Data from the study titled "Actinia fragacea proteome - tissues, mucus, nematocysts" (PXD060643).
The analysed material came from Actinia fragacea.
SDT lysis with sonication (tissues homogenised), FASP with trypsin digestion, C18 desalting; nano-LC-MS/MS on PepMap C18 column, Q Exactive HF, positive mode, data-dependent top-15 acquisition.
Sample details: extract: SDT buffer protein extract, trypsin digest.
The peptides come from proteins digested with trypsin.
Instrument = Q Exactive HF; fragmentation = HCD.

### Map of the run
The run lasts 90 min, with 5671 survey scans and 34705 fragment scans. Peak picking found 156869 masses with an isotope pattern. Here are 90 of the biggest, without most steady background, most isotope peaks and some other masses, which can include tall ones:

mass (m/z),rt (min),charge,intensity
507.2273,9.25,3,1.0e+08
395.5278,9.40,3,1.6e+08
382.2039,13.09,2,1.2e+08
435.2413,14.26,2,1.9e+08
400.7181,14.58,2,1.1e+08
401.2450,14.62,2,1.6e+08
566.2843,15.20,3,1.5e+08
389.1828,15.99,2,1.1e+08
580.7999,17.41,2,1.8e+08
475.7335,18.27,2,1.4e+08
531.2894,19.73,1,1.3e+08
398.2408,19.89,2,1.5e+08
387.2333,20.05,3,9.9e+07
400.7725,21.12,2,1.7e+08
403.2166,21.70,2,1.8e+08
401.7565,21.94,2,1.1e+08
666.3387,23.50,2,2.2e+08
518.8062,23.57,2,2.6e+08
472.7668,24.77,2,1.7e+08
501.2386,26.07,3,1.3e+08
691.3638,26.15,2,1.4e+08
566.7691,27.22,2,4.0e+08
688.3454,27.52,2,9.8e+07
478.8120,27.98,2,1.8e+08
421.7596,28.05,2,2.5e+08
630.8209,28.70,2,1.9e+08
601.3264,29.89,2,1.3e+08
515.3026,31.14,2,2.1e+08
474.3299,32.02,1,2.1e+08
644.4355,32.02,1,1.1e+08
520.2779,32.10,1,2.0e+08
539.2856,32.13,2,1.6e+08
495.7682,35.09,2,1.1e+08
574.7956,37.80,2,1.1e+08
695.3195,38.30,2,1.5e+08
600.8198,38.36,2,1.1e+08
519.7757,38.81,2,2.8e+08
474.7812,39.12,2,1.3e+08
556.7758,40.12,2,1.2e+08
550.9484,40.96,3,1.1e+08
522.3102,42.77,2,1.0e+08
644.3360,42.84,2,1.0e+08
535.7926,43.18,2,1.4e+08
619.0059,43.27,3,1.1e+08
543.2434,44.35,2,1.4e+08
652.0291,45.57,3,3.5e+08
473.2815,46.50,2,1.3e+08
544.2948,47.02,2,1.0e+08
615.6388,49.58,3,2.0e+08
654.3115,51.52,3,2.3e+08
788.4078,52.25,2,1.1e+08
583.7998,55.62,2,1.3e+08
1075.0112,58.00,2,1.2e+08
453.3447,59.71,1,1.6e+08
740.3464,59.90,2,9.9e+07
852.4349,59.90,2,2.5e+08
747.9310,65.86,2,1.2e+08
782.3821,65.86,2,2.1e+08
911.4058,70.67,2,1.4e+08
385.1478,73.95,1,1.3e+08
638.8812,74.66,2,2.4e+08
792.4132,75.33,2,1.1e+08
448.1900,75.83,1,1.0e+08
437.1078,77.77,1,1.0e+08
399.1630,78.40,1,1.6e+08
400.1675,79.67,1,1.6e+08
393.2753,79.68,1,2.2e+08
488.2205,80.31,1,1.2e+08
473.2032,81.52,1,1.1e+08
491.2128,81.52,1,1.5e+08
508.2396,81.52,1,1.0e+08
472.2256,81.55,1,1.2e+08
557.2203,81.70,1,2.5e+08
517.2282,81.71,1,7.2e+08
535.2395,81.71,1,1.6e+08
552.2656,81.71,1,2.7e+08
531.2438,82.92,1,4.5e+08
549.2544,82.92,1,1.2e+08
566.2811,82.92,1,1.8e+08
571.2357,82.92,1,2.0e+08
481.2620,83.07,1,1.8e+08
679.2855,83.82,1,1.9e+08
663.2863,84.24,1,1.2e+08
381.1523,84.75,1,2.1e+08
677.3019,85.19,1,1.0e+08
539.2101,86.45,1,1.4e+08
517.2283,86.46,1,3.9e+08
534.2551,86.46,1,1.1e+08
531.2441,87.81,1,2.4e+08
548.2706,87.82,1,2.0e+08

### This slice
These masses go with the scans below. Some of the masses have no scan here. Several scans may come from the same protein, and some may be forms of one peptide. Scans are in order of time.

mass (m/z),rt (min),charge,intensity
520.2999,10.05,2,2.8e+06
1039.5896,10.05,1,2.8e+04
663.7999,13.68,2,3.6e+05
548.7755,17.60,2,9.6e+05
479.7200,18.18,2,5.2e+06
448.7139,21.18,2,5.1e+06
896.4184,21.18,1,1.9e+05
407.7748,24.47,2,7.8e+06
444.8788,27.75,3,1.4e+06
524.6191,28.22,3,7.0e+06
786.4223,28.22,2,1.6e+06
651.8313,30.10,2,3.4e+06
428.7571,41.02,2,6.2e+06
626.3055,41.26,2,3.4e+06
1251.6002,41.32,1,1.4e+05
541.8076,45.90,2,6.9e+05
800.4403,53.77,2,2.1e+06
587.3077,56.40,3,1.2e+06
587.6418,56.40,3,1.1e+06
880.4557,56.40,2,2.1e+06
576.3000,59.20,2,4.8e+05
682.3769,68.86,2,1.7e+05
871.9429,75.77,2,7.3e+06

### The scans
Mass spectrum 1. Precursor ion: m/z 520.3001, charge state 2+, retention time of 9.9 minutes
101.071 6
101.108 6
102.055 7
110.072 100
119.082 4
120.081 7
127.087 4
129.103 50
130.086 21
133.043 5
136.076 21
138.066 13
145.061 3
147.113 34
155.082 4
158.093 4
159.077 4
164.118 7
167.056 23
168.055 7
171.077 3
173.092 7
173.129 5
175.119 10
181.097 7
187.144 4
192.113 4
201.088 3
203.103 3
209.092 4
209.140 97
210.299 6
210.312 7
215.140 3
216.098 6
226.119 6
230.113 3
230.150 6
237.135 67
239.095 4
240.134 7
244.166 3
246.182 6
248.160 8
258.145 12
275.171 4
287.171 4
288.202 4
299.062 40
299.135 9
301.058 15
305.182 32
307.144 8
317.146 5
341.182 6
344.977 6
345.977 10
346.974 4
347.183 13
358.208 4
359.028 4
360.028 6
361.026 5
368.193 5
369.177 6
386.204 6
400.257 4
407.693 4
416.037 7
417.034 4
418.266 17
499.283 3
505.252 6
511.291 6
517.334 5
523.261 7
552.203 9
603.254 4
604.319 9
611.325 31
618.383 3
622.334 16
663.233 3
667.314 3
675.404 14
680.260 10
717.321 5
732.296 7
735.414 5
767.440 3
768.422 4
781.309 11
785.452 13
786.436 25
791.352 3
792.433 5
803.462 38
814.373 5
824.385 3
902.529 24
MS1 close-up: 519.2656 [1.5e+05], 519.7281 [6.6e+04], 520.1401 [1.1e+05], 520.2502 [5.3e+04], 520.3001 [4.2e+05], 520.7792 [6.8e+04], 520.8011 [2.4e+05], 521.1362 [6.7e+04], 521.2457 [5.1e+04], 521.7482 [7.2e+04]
Interpretation: HVQGTVIGTK, probability 99%
Annotated peaks: imm(H) at 110.072, a(2) at 209.140, b(2) at 237.135, y(1)-H2O at 129.103, y(8) at 803.462, y(1) at 147.113, y(3) at 305.182, y(8)-NH3 at 786.436, y(9) at 902.529, y(1)-NH3 at 130.086, y(4) at 418.266, b(6) at 622.334, y(7) at 675.404, b(3)-H2O at 347.183, y(8)-H2O at 785.452, internal GTV at 258.145, b(6)-H2O at 604.319, y(2) at 248.160, b(5) at 523.261, internal GTV-H2O at 240.134, b(5)-H2O at 505.252, imm(Q) at 101.071, y(2)-H2O at 230.150, internal VQGT at 386.204, imm(K) at 101.108, precursor-H2O^2 at 511.291, b(7) at 735.414, y(5) at 517.334, b(8) at 792.433, internal GT at 159.077, y(4)-H2O at 400.257, y(3)-H2O at 287.171, y(6) at 618.383

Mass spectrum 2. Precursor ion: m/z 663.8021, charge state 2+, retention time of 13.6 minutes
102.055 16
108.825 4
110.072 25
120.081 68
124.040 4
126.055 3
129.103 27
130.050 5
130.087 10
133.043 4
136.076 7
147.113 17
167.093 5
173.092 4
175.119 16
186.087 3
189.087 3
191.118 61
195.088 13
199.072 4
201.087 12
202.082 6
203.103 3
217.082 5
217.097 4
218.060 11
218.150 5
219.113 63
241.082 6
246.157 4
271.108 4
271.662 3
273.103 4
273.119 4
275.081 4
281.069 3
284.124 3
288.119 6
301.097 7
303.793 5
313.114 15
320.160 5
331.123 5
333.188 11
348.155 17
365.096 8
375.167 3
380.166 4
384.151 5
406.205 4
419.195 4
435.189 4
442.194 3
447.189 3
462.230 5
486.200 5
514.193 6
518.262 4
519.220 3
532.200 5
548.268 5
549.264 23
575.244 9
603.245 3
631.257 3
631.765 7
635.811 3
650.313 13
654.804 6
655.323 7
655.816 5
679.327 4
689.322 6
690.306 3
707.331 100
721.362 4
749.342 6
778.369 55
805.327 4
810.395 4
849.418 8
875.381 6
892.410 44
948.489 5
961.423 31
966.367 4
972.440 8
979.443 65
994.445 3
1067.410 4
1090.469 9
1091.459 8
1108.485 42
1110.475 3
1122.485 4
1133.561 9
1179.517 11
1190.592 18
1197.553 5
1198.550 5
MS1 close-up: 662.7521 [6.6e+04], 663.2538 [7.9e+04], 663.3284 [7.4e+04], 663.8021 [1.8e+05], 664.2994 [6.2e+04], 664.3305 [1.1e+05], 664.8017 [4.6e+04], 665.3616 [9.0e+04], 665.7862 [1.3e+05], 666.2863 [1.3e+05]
Interpretation: FAESNAGTSESAR, probability 99%
Annotated peaks: y(7) at 707.331, imm(F) at 120.081, y(10) at 979.443, b(2) at 219.113, a(2) at 191.118, y(8) at 778.369, y(9) at 892.410, y(11) at 1108.485, y(5) at 549.264, b(3) at 348.155, imm(E) at 102.055, y(1) at 175.119, internal ESN-H2O at 313.114, y(6) at 650.313, internal AE at 201.087, y(3) at 333.188, y(12) at 1179.517, y(11)-H2O at 1090.469, y(11)-NH3 at 1091.459, internal AES at 288.119, y(7)-H2O at 689.322, internal SN at 202.082, y(9)-NH3 at 875.381, internal ES at 217.082, b(5)-NH3 at 532.200, y(4) at 462.230, internal ESN at 331.123, a(3) at 320.160, y(2) at 246.157, internal ES-H2O at 199.072, internal AE-CO at 173.092, b(4) at 435.189, internal SNA at 273.119, internal NA at 186.087, internal TS at 189.087, y(7)-NH3 at 690.306, b(6)-NH3 at 603.245

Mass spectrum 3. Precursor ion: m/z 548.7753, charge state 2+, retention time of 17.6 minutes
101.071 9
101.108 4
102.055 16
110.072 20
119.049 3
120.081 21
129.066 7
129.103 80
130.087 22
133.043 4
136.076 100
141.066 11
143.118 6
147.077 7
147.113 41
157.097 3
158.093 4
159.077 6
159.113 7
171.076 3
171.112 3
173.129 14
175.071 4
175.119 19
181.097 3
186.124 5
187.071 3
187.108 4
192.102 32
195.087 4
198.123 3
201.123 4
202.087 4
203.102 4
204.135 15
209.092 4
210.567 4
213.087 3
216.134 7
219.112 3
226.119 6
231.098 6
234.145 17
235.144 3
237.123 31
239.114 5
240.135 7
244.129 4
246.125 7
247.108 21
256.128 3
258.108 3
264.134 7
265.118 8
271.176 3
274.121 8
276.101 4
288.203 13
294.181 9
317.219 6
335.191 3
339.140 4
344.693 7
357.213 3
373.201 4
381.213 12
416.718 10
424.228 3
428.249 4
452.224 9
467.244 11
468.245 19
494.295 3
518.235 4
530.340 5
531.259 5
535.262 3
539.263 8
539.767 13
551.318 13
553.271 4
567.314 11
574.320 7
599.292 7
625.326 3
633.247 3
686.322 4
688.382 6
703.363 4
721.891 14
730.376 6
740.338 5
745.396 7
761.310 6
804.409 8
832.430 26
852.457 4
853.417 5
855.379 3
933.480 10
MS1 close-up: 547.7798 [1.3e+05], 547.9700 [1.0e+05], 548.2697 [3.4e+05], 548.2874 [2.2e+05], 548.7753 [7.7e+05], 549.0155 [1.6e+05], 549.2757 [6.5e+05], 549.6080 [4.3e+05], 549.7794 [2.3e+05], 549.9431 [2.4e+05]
Interpretation: YTSGHGLFSK, probability 99%
Annotated peaks: imm(Y) at 136.076, y(1)-H2O at 129.103, y(1) at 147.113, a(2) at 237.123, y(8) at 832.430, y(1)-NH3 at 130.087, imm(F) at 120.081, b(2)-H2O at 247.108, imm(H) at 110.072, y(2) at 234.145, y(5) at 551.318, precursor-H2O^2 at 539.767, y(3) at 381.213, y(9)^2 at 467.244, y(8)^2 at 416.718, y(9) at 933.480, b(2) at 265.118, y(6)^2 at 344.693, y(2)-H2O at 216.134, y(7) at 745.396, internal GL-CO at 143.118, y(6) at 688.382, internal GH at 195.087, y(7)^2 at 373.201, internal SGHG at 339.140, imm(K) at 101.108, internal GL at 171.112, y(4) at 494.295

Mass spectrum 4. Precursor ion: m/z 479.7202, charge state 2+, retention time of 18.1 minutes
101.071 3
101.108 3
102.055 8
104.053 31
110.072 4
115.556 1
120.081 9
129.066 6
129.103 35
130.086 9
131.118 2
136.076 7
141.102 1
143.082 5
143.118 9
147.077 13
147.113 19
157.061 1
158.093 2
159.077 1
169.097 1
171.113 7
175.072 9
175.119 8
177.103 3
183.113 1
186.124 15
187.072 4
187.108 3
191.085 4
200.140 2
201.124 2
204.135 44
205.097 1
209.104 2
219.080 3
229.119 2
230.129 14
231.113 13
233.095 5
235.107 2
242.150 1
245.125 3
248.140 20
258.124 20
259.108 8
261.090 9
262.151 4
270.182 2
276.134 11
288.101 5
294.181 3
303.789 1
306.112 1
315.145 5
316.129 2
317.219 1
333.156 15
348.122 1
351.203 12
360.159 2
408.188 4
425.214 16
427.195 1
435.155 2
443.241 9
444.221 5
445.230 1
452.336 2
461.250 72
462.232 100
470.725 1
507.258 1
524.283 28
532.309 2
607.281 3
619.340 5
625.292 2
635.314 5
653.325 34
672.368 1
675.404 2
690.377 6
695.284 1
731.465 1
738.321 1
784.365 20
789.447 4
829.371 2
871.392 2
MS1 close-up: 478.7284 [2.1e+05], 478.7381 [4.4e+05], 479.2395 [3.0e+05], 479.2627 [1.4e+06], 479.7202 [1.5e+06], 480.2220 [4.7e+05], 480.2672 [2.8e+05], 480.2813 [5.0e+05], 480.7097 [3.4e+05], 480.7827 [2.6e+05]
Interpretation: SSMEVYSR, probability 99%
Annotated peaks: y(5) at 653.325, imm(M) at 104.053, y(4) at 524.283, y(6) at 784.365, y(3) at 425.214, a(2) at 147.077, b(2) at 175.072, imm(E) at 102.055, y(1) at 175.119, imm(Y) at 136.076, b(3)-H2O at 288.101, y(5)-H2O at 635.314, y(2) at 262.151, y(3)-NH3 at 408.188, y(2)-NH3 at 245.125, y(1)-NH3 at 158.093, internal MEV at 360.159, y(7) at 871.392, b(4) at 435.155, b(3) at 306.112, internal SME at 348.122, y(7)-H2O^2 at 427.195, y(4)-NH3 at 507.258, b(2)-H2O at 157.061
Probably co-isolated: AVVASGSALGK, charge 2, m/z 480.28; its peaks: y(1) at 147.113, b(2) at 171.113, y(2) at 204.135, b(3) at 270.182, y(3) at 317.219, y(6) at 532.309, y(7) at 619.340, y(8) at 690.377, y(9) at 789.447

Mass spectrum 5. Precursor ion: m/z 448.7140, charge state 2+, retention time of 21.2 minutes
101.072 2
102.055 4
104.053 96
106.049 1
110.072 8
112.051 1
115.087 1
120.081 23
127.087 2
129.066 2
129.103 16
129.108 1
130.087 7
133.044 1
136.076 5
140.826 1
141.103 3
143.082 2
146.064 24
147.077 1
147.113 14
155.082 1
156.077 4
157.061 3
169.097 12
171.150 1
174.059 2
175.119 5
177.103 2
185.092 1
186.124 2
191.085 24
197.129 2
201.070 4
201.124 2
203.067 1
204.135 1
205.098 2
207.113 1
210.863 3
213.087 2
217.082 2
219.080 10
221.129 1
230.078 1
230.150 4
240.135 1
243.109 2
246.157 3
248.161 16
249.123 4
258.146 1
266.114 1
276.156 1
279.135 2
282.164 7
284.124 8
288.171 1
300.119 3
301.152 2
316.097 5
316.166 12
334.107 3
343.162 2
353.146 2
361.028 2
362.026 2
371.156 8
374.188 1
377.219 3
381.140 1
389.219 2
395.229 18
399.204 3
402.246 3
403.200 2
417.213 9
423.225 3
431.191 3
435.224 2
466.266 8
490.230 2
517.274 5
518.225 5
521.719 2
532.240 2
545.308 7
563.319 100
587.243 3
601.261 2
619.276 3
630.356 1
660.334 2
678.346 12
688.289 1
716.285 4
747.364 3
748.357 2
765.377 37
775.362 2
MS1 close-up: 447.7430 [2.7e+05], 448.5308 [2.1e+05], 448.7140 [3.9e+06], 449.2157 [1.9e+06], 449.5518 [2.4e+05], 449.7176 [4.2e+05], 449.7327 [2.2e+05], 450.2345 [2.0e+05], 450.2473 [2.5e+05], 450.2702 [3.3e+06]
Interpretation: MSDPAFTK, probability 99%
Annotated peaks: y(5) at 563.319, imm(M) at 104.053, y(7) at 765.377, a(2) at 191.085, imm(F) at 120.081, y(3) at 395.229, y(1)-H2O at 129.103, y(2) at 248.161, y(1) at 147.113, y(6) at 678.346, internal PAF at 316.166, internal PA at 169.097, b(2) at 219.080, internal PAFT at 417.213, internal DPA at 284.124, y(4) at 466.266, internal SDPA at 371.156, y(5)-H2O at 545.308, y(1)-NH3 at 130.087, y(5)^2 at 282.164, b(3)-H2O at 316.097, internal FT at 249.123, b(2)-H2O at 201.070, y(2)-H2O at 230.150, internal PA-CO at 141.103, b(3) at 334.107, y(7)-H2O at 747.364, internal DPAF at 431.191, internal SDP at 300.119, y(3)-H2O at 377.219, internal DP at 213.087, y(7)-NH3 at 748.357, y(6)-H2O at 660.334, internal SD at 203.067, internal DP-CO at 185.092, internal FT-CO at 221.129, y(7)-H2O^2 at 374.188

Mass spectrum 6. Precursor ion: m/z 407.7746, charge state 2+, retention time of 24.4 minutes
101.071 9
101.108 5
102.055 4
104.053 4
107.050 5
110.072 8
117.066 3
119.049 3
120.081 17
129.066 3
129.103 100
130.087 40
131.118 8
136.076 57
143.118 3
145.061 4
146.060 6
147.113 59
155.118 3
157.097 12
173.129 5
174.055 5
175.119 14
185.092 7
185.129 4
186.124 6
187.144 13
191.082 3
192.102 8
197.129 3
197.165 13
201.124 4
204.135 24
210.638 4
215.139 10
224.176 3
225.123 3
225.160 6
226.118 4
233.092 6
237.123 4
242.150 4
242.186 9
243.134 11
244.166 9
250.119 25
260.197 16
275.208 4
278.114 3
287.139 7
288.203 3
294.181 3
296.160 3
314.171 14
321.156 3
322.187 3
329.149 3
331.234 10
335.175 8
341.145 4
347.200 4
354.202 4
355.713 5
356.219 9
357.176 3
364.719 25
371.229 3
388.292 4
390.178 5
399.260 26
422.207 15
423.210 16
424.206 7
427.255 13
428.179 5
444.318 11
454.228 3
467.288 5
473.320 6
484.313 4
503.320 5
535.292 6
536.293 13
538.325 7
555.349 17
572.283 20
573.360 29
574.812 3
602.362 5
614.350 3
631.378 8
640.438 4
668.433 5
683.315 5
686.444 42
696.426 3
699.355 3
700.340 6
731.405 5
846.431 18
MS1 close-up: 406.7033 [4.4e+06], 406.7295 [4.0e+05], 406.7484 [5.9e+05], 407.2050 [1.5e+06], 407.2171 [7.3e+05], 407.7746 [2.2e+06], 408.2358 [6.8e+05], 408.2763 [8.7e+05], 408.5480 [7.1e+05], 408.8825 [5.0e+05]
Interpretation: KLELALK, probability 98%
Annotated peaks: y(1)-H2O at 129.103, y(1) at 147.113, y(6) at 686.444, y(1)-NH3 at 130.087, y(5) at 573.360, precursor-NH3^2 at 399.260, b(5) at 555.349, y(2) at 260.197, internal ELA at 314.171, internal LELA at 427.255, y(4) at 444.318, y(3) at 331.234, internal LEL at 356.219, b(2) at 242.186, b(5)-NH3 at 538.325, b(2)-NH3 at 225.160, b(4)-NH3 at 467.288, b(6) at 668.433, a(1) at 101.108, imm(E) at 102.055, b(3)-NH3 at 354.202, b(4) at 484.313, a(6) at 640.438, b(3) at 371.229, b(2)-H2O at 224.176, internal ELA-H2O at 296.160

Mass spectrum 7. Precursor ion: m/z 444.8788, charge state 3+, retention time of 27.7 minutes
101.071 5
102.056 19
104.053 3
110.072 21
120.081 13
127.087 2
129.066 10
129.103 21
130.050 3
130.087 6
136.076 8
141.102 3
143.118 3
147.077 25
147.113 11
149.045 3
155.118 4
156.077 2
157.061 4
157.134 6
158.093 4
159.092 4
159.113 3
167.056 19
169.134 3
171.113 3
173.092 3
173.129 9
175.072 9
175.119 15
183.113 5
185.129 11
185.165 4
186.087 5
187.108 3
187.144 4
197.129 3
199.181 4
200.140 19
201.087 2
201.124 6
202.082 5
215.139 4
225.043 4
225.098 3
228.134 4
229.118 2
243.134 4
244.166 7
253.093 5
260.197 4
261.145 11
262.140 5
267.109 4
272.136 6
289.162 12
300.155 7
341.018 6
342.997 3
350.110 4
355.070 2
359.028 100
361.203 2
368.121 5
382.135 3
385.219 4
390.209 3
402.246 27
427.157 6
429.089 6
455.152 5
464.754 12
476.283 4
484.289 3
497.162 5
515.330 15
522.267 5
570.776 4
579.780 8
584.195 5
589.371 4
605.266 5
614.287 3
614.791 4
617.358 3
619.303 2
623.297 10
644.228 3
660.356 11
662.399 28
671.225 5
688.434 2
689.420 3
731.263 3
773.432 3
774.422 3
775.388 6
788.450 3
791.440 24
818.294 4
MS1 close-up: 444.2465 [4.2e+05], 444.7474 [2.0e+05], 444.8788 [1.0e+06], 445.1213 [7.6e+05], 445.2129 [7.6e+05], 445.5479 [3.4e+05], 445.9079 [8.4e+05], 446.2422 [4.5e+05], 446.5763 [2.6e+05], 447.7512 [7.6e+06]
Interpretation: SSDDHEFIINR, probability 99%
Annotated peaks: y(5) at 662.399, y(3) at 402.246, a(2) at 147.077, y(6) at 791.440, imm(H) at 110.072, imm(E) at 102.056, y(1) at 175.119, y(4) at 515.330, imm(F) at 120.081, y(7)^2 at 464.754, y(2) at 289.162, y(10)^2 at 623.297, b(2) at 175.072, y(9)^2 at 579.780, y(2)-NH3 at 272.136, internal DDHE at 497.162, internal DDH at 368.121, y(8)^2 at 522.267, b(6) at 671.225, internal SDDH at 455.152, b(7) at 818.294, y(1)-NH3 at 158.093, y(3)-NH3 at 385.219, y(10)-H2O^2 isotope at 614.791, y(9)-H2O^2 at 570.776, b(2)-H2O at 157.061, y(6)-NH3 at 774.422, y(10)-H2O^2 at 614.287, y(6)-H2O at 773.432, internal DHE at 382.135

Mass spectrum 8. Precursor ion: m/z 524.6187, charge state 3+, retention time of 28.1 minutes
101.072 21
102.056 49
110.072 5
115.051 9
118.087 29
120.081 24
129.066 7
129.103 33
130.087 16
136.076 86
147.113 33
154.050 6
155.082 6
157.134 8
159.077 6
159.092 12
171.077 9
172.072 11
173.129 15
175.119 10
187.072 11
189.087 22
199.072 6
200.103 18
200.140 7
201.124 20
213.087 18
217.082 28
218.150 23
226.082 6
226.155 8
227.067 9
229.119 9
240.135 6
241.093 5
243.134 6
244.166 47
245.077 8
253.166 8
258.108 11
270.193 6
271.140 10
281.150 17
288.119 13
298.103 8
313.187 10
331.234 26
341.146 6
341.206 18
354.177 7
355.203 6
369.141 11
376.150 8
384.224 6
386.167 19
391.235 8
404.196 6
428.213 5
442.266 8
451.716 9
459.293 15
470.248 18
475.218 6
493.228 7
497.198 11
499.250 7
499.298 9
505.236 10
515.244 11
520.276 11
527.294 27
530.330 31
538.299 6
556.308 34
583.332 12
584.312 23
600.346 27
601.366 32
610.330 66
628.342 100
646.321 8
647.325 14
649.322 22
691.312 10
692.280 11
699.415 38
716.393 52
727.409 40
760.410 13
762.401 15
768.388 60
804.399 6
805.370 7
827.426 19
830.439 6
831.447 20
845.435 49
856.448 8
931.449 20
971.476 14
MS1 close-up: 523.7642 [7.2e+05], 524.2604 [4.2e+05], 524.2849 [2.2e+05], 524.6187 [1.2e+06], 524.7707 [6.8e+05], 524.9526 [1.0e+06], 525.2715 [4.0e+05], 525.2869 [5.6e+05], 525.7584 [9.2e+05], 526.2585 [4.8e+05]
Interpretation: LREGATVEDAAQIAK, probability 99%
Annotated peaks: b(6) at 628.342, b(6)-H2O at 610.330, y(7) at 716.393, imm(E) at 102.056, y(8) at 845.435, b(7) at 727.409, a(7) at 699.415, y(1) at 147.113, y(1)-H2O at 129.103, y(6) at 601.366, y(5) at 530.330, a(6) at 600.346, b(5) at 527.294, y(3) at 331.234, y(2) at 218.150, imm(Q) at 101.072, y(2)-NH3 at 201.124, y(8)-H2O at 827.426, internal DAAQ at 386.167, y(1)-NH3 at 130.087, y(4) at 459.293, b(9) at 971.476, internal EGA at 258.108, internal AQI at 313.187, internal AAQ at 271.140, a(5) at 499.298, b(2)-NH3 at 253.166, y(4)-NH3 at 442.266, b(8) at 856.448, y(2)-H2O at 200.140, b(2) at 270.193, b(7)-H2O^2 at 355.203, internal AAQI at 384.224

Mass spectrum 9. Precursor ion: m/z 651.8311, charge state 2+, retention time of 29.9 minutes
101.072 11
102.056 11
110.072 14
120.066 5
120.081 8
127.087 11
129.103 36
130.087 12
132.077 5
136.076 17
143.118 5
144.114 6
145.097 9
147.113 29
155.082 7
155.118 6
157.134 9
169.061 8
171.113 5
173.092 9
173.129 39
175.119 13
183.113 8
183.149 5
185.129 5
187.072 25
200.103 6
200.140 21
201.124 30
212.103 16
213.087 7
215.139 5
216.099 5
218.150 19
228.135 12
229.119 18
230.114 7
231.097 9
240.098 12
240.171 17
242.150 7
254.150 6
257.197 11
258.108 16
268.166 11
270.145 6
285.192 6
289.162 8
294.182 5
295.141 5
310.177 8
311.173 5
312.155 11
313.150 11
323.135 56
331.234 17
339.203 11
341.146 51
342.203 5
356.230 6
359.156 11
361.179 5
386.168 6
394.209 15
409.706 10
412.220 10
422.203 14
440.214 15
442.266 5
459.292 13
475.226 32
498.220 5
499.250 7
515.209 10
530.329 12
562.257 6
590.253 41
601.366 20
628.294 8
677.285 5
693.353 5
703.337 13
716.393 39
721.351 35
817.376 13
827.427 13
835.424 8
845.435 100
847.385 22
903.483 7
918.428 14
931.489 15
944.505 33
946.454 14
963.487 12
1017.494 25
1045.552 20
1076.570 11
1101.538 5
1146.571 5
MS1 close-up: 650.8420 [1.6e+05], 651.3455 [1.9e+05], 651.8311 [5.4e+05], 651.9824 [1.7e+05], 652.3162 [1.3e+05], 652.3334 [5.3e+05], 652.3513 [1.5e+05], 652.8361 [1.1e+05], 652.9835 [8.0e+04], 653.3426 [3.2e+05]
Relative to scan 8, the neutral mass is about 269.19 Da lighter. Shared peaks include scan 8's y(1), y(2), y(3), y(4), y(5), y(6), y(7) and y(8). Moved by the same mass: scan 8's b(5) to 258.108 (b(3) here), b(6) to 359.156 (b(4) here).
Interpretation: EGATVEDAAQIAK, probability 99%
Annotated peaks: y(8) at 845.435, b(4)-H2O at 341.146, y(7) at 716.393, y(1)-H2O at 129.103, y(9) at 944.505, y(2)-NH3 at 201.124, y(1) at 147.113, b(2) at 187.072, y(2)-H2O at 200.140, y(6) at 601.366, y(10) at 1045.552, y(2) at 218.150, y(3) at 331.234, b(3) at 258.108, b(5)-H2O at 440.214, y(4) at 459.292, y(8)-H2O at 827.427, y(5) at 530.329, y(1)-NH3 at 130.087, b(3)-H2O at 240.098, imm(Q) at 101.072, a(1) at 102.056, b(4) at 359.156, b(2)-H2O at 169.061, a(3) at 230.114, internal DAAQ at 386.168, y(4)-NH3 at 442.266

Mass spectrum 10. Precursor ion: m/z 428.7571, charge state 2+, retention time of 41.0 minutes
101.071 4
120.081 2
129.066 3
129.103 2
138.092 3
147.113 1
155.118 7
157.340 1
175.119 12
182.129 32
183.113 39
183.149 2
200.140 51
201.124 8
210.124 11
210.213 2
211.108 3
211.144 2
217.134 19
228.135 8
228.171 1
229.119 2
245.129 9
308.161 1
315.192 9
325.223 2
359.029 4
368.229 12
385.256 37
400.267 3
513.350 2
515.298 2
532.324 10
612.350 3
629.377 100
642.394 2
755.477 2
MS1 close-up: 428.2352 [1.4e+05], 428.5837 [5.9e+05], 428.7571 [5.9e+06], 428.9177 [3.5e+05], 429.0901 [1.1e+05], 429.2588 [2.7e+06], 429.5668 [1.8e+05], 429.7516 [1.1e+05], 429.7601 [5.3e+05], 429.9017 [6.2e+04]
Interpretation: QVPFPLR, probability 75%; another sequence or form, probability 25%
Annotated peaks: y(5) at 629.377, a(2) at 200.140, y(3) at 385.256, internal PF-CO at 217.134, y(1) at 175.119, y(3)-NH3 at 368.229, b(2)-H2O at 210.124, y(4) at 532.324, internal PF at 245.129, y(5)^2 at 315.192, b(2) at 228.135, a(1) at 101.071, y(5)-NH3 at 612.350, b(2)-NH3 at 211.108, internal PL at 211.144, imm(F) at 120.081, internal PL-CO at 183.149, y(4)-NH3 at 515.298, b(3)-NH3 at 308.161

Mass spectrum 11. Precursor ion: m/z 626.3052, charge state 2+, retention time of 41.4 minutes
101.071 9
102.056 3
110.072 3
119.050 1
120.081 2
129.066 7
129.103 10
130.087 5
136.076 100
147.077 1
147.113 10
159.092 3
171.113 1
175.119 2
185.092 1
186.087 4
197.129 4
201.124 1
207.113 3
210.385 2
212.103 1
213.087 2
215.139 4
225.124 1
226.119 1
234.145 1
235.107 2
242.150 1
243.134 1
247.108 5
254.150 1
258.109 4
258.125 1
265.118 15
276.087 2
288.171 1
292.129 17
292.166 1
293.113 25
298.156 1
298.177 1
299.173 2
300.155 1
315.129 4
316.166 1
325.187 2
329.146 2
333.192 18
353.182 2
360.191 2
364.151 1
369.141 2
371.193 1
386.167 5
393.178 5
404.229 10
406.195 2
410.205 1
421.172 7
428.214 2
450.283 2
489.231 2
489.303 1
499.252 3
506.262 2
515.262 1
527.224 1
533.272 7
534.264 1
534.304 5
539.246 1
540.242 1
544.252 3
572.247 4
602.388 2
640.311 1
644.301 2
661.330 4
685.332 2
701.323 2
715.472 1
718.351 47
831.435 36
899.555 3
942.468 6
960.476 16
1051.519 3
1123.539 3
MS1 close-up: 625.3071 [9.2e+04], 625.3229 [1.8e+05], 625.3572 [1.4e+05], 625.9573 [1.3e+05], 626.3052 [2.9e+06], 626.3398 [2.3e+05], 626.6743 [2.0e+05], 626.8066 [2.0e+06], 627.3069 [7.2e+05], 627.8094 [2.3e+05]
Interpretation: GAYELGQEAWK, probability 99%
Annotated peaks: imm(Y) at 136.076, y(6) at 718.351, y(7) at 831.435, internal YE at 293.113, y(2) at 333.192, b(3) at 292.129, y(8) at 960.476, internal YE-CO at 265.118, y(1) at 147.113, y(1)-H2O at 129.103, y(3) at 404.229, a(2) at 101.071, y(4) at 533.272, b(4) at 421.172, b(2) at 129.066, y(8)-H2O at 942.468, a(4) at 393.178, internal GQEA at 386.167, y(1)-NH3 at 130.087, internal EL-CO at 215.139, y(5) at 661.330, internal GQ at 186.087, internal GQE at 315.129, internal QE at 258.109, imm(W) at 159.092, y(9) at 1123.539, imm(E) at 102.056, internal AY-CO at 207.113, internal LGQ at 299.173, internal AY at 235.107, internal YEL at 406.195, y(5)-NH3 at 644.301, internal ELGQ at 428.214, internal QEA at 329.146, b(7)-H2O at 701.323, y(4)-H2O at 515.262, y(2)-NH3 at 316.166, internal LG at 171.113, internal EL at 243.134, internal EL-H2O at 225.124, internal AW at 258.125, internal AYE at 364.151, internal ELG at 300.155
Probably co-isolated: YKPTDGTTNPSLILAASK, charge 3, m/z 626.34; its peaks: y(2) at 234.145, b(2) at 292.166, y(5) at 489.303, y(6) at 602.388, y(7) at 715.472, y(9) at 899.555

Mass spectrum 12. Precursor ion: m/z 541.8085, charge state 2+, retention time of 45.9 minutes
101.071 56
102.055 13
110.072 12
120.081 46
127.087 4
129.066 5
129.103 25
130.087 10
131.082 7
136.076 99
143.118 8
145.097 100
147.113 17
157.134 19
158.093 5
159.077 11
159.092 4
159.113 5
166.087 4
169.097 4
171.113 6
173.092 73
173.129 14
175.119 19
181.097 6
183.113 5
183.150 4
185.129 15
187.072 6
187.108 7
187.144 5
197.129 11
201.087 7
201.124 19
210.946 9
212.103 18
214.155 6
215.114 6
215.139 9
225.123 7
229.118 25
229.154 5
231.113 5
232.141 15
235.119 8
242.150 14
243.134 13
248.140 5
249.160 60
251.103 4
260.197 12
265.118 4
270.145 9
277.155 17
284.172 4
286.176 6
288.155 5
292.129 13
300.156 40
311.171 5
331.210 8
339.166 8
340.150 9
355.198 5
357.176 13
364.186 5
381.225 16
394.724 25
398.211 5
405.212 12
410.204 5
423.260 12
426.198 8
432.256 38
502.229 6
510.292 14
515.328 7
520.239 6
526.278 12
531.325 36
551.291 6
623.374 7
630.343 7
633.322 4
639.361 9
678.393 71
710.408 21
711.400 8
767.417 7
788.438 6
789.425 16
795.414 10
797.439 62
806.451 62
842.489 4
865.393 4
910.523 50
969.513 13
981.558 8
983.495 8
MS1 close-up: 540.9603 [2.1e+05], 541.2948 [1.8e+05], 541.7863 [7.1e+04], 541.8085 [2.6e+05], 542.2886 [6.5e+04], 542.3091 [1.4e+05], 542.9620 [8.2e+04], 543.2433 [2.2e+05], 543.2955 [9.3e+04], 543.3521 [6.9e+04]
Interpretation: TALSSLSYLK, probability 99%
Annotated peaks: a(2) at 145.097, imm(Y) at 136.076, b(2) at 173.092, y(7) at 797.439, y(8) at 910.523, y(1)-H2O at 129.103, y(6) at 710.408, y(1) at 147.113, y(4) at 510.292, y(3) at 423.260, y(2) at 260.197, y(1)-NH3 at 130.087, internal LSS-H2O at 270.145, y(9) at 981.558, y(5) at 623.374, b(3) at 286.176, internal LSS at 288.155, b(4)-H2O at 355.198, internal LSY at 364.186
Probably co-isolated: LYQFVTVGR, charge 2, m/z 541.80; its peaks: y(1) at 175.119, y(2) at 232.141, b(2) at 277.155, y(3) at 331.210, b(3) at 405.212, y(4) at 432.256, y(5) at 531.325, y(6) at 678.393, y(7) at 806.451, y(8) at 969.513

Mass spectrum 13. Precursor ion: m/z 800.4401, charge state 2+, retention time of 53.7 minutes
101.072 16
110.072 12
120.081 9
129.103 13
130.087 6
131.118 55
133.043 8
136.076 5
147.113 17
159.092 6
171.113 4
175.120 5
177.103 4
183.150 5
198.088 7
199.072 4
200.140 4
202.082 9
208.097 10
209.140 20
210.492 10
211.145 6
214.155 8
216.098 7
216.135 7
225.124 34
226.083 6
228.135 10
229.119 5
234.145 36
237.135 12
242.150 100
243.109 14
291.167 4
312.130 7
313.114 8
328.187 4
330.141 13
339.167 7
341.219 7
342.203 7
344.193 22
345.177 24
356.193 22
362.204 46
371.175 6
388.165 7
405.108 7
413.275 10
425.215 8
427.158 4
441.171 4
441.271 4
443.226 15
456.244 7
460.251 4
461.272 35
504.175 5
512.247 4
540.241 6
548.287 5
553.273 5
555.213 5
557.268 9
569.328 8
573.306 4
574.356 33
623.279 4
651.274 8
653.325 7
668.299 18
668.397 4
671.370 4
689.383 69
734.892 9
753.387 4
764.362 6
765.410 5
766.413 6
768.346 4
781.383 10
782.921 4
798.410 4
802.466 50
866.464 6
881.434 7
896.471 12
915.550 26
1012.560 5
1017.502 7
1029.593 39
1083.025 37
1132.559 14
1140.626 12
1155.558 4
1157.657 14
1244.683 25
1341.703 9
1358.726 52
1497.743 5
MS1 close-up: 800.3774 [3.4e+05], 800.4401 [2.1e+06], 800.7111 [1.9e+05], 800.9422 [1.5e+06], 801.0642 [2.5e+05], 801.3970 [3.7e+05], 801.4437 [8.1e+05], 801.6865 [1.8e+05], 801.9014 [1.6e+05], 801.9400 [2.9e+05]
Interpretation: LQNSQNLIDLVQSK, probability 99%
Annotated peaks: b(2) at 242.150, y(6) at 689.383, y(12) at 1358.726, y(7) at 802.466, y(3) at 362.204, y(9) at 1029.593, y(2) at 234.145, y(4) at 461.272, b(2)-NH3 at 225.124, y(5) at 574.356, y(8) at 915.550, y(11) at 1244.683, y(3)-NH3 at 345.177, y(3)-H2O at 344.193, b(3) at 356.193, b(6)-NH3 at 668.299, y(1) at 147.113, imm(Q) at 101.072, b(4) at 443.226, y(10) at 1157.657, internal QN at 243.109, y(1)-H2O at 129.103, internal QNS at 330.141, y(10)-NH3 at 1140.626, internal NL at 228.135, b(7)-NH3 at 781.383, y(12)-NH3 at 1341.703, y(13)-H2O^2 at 734.892, internal NS at 202.082, a(2) at 214.155, b(4)-H2O at 425.215, internal QNS-H2O at 312.130, internal NLID at 456.244, internal LID at 342.203, internal NLI at 341.219, b(3)-NH3 at 339.167, y(2)-H2O at 216.135, internal SQ-H2O at 198.088, internal SQ at 216.098, y(1)-NH3 at 130.087, internal ID at 229.119, b(5)-H2O at 553.273, y(9)-NH3 at 1012.560, internal DLV at 328.187, b(7) at 798.410, internal NL-CO at 200.140, y(6)-H2O at 671.370, internal IDLV at 441.271

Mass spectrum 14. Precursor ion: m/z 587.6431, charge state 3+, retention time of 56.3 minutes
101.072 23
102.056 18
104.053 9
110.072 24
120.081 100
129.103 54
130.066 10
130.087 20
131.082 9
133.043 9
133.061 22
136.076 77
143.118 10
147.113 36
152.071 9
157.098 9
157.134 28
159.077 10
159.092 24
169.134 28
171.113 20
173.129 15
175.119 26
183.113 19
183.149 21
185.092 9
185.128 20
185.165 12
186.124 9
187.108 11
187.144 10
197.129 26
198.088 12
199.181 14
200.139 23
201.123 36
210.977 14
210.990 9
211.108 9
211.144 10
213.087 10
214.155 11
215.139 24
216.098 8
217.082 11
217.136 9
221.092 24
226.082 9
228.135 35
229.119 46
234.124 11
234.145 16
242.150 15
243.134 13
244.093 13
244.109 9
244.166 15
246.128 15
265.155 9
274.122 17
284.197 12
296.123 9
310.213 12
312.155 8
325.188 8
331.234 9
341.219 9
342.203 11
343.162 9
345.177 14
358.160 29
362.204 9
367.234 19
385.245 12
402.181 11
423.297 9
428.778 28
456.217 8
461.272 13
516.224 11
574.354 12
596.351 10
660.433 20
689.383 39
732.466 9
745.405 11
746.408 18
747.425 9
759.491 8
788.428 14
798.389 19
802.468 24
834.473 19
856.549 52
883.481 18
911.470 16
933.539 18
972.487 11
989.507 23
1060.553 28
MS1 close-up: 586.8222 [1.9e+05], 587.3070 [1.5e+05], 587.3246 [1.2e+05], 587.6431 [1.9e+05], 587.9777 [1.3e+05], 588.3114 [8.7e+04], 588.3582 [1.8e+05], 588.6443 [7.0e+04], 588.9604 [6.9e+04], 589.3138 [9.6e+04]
Interpretation: C[+57.0215]LQNSQNLIDLVQSK picked at isotope +1, probability 90%
Annotated peaks: y(1)-H2O at 129.103, y(6) at 689.383, y(1) at 147.113, y(7) at 802.468, imm(Q) at 101.072, y(1)-NH3 at 130.087, b(2) at 274.122, y(2) at 234.145, a(2) at 246.128, y(3)-NH3 at 345.177, y(4) at 461.272, y(5) at 574.354, b(4) at 516.224, b(3) at 402.181, a(1) at 133.043, y(3) at 362.204

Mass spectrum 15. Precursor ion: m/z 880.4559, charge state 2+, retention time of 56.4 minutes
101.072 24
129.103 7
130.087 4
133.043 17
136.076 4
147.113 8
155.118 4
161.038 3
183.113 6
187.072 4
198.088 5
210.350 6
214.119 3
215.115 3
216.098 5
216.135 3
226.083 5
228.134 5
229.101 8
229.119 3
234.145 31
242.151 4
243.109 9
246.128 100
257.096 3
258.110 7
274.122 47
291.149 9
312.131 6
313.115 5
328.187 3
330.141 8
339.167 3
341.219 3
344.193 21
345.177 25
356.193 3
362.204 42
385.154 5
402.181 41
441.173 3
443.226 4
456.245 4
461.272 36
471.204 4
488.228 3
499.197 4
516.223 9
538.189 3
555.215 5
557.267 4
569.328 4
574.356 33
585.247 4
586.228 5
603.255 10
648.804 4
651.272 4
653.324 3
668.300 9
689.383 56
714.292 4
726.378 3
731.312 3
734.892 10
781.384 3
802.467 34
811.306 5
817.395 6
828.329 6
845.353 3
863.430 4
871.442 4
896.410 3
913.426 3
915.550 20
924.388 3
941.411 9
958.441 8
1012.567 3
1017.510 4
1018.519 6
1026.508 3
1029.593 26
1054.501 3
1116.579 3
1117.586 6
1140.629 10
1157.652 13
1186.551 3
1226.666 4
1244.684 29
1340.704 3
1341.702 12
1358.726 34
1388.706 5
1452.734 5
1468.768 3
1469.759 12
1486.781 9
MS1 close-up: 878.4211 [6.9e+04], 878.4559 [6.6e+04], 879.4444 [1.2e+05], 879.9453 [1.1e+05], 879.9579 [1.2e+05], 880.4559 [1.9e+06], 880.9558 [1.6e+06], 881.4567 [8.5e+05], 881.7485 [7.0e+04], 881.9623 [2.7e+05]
Compared with scan 13, the neutral mass is about 160.03 Da heavier. The peaks in common include that scan's y(5), y(6), y(7), y(8), y(9), y(10), y(11) and y(12). Moved by the same mass: scan 13's b(2) to 402.181 (b(3) here), b(3) to 516.223 (b(4) here), b(4) to 603.255 (b(5) here), b(7) to 958.441 (b(8) here).
Interpretation: C[+57.0215]LQNSQNLIDLVQSK, probability 99%
Annotated peaks: a(2) at 246.128, y(6) at 689.383, b(2) at 274.122, y(3) at 362.204, b(3) at 402.181, y(4) at 461.272, y(7) at 802.467, y(12) at 1358.726, y(5) at 574.356, y(2) at 234.145, y(11) at 1244.684, y(9) at 1029.593, y(3)-NH3 at 345.177, imm(Q) at 101.072, y(3)-H2O at 344.193, y(8) at 915.550, a(1) at 133.043, y(10) at 1157.652, y(13)-NH3 at 1469.759, y(12)-NH3 at 1341.702, y(13)-H2O^2 at 734.892, b(5) at 603.255, y(10)-NH3 at 1140.629, b(4) at 516.223, y(13) at 1486.781, b(8)-NH3 at 941.411, internal QN at 243.109, b(8) at 958.441, y(1) at 147.113, internal QNS at 330.141, y(1)-H2O at 129.103, internal QNS-H2O at 312.131, b(7)-NH3 at 828.329, internal SQ at 216.098, b(5)-NH3 at 586.228, internal NL at 228.134, b(3)-NH3 at 385.154, internal SQ-H2O at 198.088, internal LQNS at 443.226, y(11)-H2O at 1226.666, internal LQ at 242.151, internal NLID at 456.245, y(1)-NH3 at 130.087, b(4)-NH3 at 499.197, precursor-H2O^2 at 871.442, b(5)-H2O at 585.247, b(6)-NH3 at 714.292, internal DLV at 328.187, b(10) at 1186.551, y(9)-NH3 at 1012.567, b(7) at 845.353, y(2)-H2O at 216.135, internal ID at 229.119, internal NLI at 341.219, b(9)-NH3 at 1054.501, b(6) at 731.312, internal LQN at 356.193, y(13)-H2O at 1468.768, internal QN-CO at 215.115, a(4) at 488.228

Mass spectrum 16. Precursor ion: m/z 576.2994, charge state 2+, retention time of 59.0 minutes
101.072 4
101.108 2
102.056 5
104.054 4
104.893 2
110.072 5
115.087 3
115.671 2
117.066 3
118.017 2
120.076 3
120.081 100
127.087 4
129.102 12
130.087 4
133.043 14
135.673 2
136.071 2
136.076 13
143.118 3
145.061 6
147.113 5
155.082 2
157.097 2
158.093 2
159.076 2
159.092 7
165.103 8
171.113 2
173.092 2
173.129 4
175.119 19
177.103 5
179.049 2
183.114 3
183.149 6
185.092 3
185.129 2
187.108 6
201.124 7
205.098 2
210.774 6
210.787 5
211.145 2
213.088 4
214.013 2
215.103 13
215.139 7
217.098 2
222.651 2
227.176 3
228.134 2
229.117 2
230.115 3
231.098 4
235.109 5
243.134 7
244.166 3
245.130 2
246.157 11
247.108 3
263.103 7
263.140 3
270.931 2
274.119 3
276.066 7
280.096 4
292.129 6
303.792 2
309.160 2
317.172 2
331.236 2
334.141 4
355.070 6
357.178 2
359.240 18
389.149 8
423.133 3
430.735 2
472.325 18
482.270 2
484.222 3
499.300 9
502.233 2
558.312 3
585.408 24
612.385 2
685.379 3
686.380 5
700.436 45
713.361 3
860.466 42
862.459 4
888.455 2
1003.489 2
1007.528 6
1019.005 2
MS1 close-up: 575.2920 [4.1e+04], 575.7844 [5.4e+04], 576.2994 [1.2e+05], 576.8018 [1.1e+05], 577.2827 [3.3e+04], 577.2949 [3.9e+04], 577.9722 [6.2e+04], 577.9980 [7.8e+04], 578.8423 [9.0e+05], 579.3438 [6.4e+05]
Interpretation: SGFC[+57.0215]DLILAR, probability 99%
Annotated peaks: imm(F) at 120.081, y(6) at 700.436, y(7) at 860.466, y(5) at 585.408, y(1) at 175.119, y(3) at 359.240, y(4) at 472.325, imm(C(cam)) at 133.043, y(2) at 246.157, internal C[+57.0215]DL at 389.149, internal C[+57.0215]D at 276.066, internal DL-CO at 201.124, b(2) at 145.061, y(8) at 1007.528, b(3) at 292.129, internal GF-CO at 177.103, internal LI at 227.176, a(2) at 117.066, internal FC[+57.0215]D at 423.133, b(3)-H2O at 274.119, internal LA at 185.129, y(7)^2 at 430.735, internal GF at 205.098, internal C[+57.0215]DLI at 502.233, y(1)-NH3 at 158.093, internal DL at 229.117

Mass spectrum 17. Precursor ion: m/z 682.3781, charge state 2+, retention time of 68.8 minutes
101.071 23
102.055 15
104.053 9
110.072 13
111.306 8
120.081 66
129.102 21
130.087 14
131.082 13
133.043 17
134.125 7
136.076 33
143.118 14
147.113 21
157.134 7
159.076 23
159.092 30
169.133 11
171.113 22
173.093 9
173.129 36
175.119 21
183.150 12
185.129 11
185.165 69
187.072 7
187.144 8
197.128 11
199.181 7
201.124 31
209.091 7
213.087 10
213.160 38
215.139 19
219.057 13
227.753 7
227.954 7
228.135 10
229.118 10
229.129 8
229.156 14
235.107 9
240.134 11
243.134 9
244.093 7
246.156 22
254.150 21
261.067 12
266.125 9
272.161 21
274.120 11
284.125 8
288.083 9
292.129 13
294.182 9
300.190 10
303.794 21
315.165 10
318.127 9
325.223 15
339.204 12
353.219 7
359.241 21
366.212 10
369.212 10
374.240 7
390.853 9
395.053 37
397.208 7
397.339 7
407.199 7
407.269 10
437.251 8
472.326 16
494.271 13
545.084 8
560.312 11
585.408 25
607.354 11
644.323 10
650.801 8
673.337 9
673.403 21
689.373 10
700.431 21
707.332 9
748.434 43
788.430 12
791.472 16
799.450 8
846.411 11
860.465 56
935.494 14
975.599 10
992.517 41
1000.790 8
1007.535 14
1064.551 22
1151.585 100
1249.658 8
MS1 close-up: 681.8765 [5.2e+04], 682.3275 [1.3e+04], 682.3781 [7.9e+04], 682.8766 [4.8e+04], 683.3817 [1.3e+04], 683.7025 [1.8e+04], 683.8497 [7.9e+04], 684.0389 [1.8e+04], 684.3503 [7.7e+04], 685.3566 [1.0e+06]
Compared with scan 16, this peptide measures about 212.16 Da heavier. Shared peaks include that scan's y(1), y(2), y(3), y(4), y(5), y(6), y(7) and y(8).
Interpretation: VLSGFC[+57.0215]DLILAR, probability 99%
Annotated peaks: y(10) at 1151.585, a(2) at 185.165, imm(F) at 120.081, y(7) at 860.465, b(2) at 213.160, y(5) at 585.408, y(2) at 246.156, y(9) at 1064.551, y(1) at 175.119, y(3) at 359.241, y(6) at 700.431, imm(C(cam)) at 133.043, y(4) at 472.326, y(8) at 1007.535, internal SGF at 292.129, b(4)-H2O at 339.204, internal SGF-H2O at 274.120, b(3) at 300.190, y(2)-NH3 at 229.129

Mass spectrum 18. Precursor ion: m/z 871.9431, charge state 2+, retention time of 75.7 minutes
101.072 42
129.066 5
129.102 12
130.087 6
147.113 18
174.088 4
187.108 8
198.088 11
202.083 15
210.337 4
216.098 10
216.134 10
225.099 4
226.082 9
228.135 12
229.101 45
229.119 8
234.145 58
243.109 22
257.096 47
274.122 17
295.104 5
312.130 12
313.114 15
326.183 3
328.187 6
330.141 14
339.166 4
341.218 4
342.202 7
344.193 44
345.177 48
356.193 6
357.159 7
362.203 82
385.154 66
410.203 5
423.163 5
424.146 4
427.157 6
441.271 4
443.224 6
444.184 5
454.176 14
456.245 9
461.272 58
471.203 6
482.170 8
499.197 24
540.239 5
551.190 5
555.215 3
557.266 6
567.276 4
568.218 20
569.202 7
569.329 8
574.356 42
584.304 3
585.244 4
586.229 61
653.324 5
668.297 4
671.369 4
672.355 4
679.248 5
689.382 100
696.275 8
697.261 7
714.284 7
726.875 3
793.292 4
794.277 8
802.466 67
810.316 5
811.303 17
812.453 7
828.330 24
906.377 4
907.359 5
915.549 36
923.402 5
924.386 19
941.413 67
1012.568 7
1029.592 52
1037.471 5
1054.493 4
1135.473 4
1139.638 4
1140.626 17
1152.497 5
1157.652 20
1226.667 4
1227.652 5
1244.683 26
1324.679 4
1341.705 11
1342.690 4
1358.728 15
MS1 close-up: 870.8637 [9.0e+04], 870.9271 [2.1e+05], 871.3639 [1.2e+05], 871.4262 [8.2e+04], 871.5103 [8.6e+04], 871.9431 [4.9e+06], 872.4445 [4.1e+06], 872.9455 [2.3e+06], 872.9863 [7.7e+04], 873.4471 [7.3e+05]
Relative to scan 15, this peptide measures about 17.03 Da lighter. Shared peaks include that scan's y(5), y(6), y(7), y(8), y(9), y(10), y(11) and y(12). Moved by the same mass: scan 15's b(2) to 257.096, b(3) to 385.154, b(4) to 499.197, b(5) to 586.229, b(6) to 714.284.
Interpretation: C[+39.9949]LQNSQNLIDLVQSK, probability 75%; another sequence or form, probability 25%
Annotated peaks: y(6) at 689.382, y(3) at 362.203, b(8) at 941.413, y(7) at 802.466, b(3) at 385.154, b(5) at 586.229, y(4) at 461.272, y(2) at 234.145, y(9) at 1029.592, y(3)-NH3 at 345.177, b(2) at 257.096, a(2) at 229.101, y(3)-H2O at 344.193, y(5) at 574.356, imm(Q) at 101.072, y(8) at 915.549, y(11) at 1244.683, b(4) at 499.197, b(7) at 828.330, internal QN at 243.109, y(10) at 1157.652, b(5)-H2O at 568.218, b(8)-NH3 at 924.386, y(1) at 147.113, y(10)-NH3 at 1140.626, b(7)-NH3 at 811.303, internal NS at 202.083, y(12) at 1358.728, internal QNS at 330.141, internal NL at 228.135, y(1)-H2O at 129.102, internal QNS-H2O at 312.130, y(12)-NH3 at 1341.705, internal SQ-H2O at 198.088, y(2)-H2O at 216.134, internal SQ at 216.098, internal NLID at 456.245, b(6)-H2O at 696.275, internal ID at 229.119, b(4)-NH3 at 482.170, b(6)-NH3 at 697.261, b(5)-NH3 at 569.202, y(9)-NH3 at 1012.568, b(6) at 714.284, internal LID at 342.202, a(3) at 357.159, y(1)-NH3 at 130.087, internal LQNS at 443.224, a(4) at 471.203, internal DLV at 328.187, internal LQN at 356.193, b(9)-NH3 at 1037.471, b(8)-H2O at 923.402, internal NSQN at 444.184, b(7)-H2O at 810.316, y(11)-NH3 at 1227.652, b(10)-NH3 at 1152.497, y(10)-H2O at 1139.638, b(9) at 1054.493, internal NLI at 341.218, y(6)-H2O at 671.369, internal NS-CO at 174.088, y(11)-H2O at 1226.667, internal IDLV at 441.271, y(6)-NH3 at 672.355

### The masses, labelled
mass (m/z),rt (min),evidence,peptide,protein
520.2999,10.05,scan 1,HVQGTVIGTK,Uncharacterized protein LOC116291000 (A0A6P8HMV8)
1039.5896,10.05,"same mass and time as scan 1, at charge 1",HVQGTVIGTK,Uncharacterized protein LOC116291000 (A0A6P8HMV8)
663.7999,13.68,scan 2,FAESNAGTSESAR,Aminopeptidase (A0A6P8I5A7)
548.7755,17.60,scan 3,YTSGHGLFSK,Uncharacterized protein LOC116291000 (A0A6P8HMV8)
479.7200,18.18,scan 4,SSMEVYSR,Uncharacterized protein LOC116291000 (A0A6P8HMV8)
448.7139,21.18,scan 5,MSDPAFTK,Uncharacterized protein LOC116291000 (A0A6P8HMV8)
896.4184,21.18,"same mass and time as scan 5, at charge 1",MSDPAFTK,Uncharacterized protein LOC116291000 (A0A6P8HMV8)
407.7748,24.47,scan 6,KLELALK,Uncharacterized protein LOC116291000 (A0A6P8HMV8)
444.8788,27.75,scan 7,SSDDHEFIINR,Elongin-C (A0A6P8IC78)
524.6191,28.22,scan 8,LREGATVEDAAQIAK,Uncharacterized protein LOC116291000 (A0A6P8HMV8)
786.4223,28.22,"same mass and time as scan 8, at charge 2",LREGATVEDAAQIAK,Uncharacterized protein LOC116291000 (A0A6P8HMV8)
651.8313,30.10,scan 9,EGATVEDAAQIAK,Uncharacterized protein LOC116291000 (A0A6P8HMV8)
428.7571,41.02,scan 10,QVPFPLR (uncertain),"Uncharacterized protein LOC116291000 (A0A6P8HMV8), if the peptide is right"
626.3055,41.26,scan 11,GAYELGQEAWK,Uncharacterized protein LOC116291000 (A0A6P8HMV8)
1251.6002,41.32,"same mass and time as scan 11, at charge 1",GAYELGQEAWK,Uncharacterized protein LOC116291000 (A0A6P8HMV8)
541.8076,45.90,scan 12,TALSSLSYLK,Aminopeptidase (A0A6P8I5A7)
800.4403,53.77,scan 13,LQNSQNLIDLVQSK,Uncharacterized protein LOC116291000 (A0A6P8HMV8)
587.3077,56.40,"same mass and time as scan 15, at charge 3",C[+57.0215]LQNSQNLIDLVQSK,Uncharacterized protein LOC116291000 (A0A6P8HMV8)
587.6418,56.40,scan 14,C[+57.0215]LQNSQNLIDLVQSK picked at isotope +1,Uncharacterized protein LOC116291000 (A0A6P8HMV8)
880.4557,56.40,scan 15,C[+57.0215]LQNSQNLIDLVQSK,Uncharacterized protein LOC116291000 (A0A6P8HMV8)
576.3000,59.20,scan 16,SGFC[+57.0215]DLILAR,ornithine carbamoyltransferase (A0A6P8ISF1)
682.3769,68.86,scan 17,VLSGFC[+57.0215]DLILAR,ornithine carbamoyltransferase (A0A6P8ISF1)
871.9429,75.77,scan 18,C[+39.9949]LQNSQNLIDLVQSK (uncertain),"Uncharacterized protein LOC116291000 (A0A6P8HMV8), if the peptide is right"

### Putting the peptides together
- Scans 1, 3, 4, 5, 6, 8, 9, 11, 13, 14 and 15: 10 peptides of Uncharacterized protein LOC116291000 (LOC116291000, A0A6P8HMV8, Actinia tenebrosa). These scans cover residues 152-159, 244-253, 305-314, 372-382, 404-411, 442-448 and 531-560 of its 640 residues. Scans 10 and 18 may belong here too.
- Scans 2 and 12: 2 peptides of Aminopeptidase (LOC116296265, A0A6P8I5A7, Actinia tenebrosa). These scans cover residues 712-721 and 930-942 of its 971 residues.
- Scans 16 and 17: 2 peptides of ornithine carbamoyltransferase (LOC116304249, A0A6P8ISF1, Actinia tenebrosa). These scans cover residues 145-156 of its 369 residues.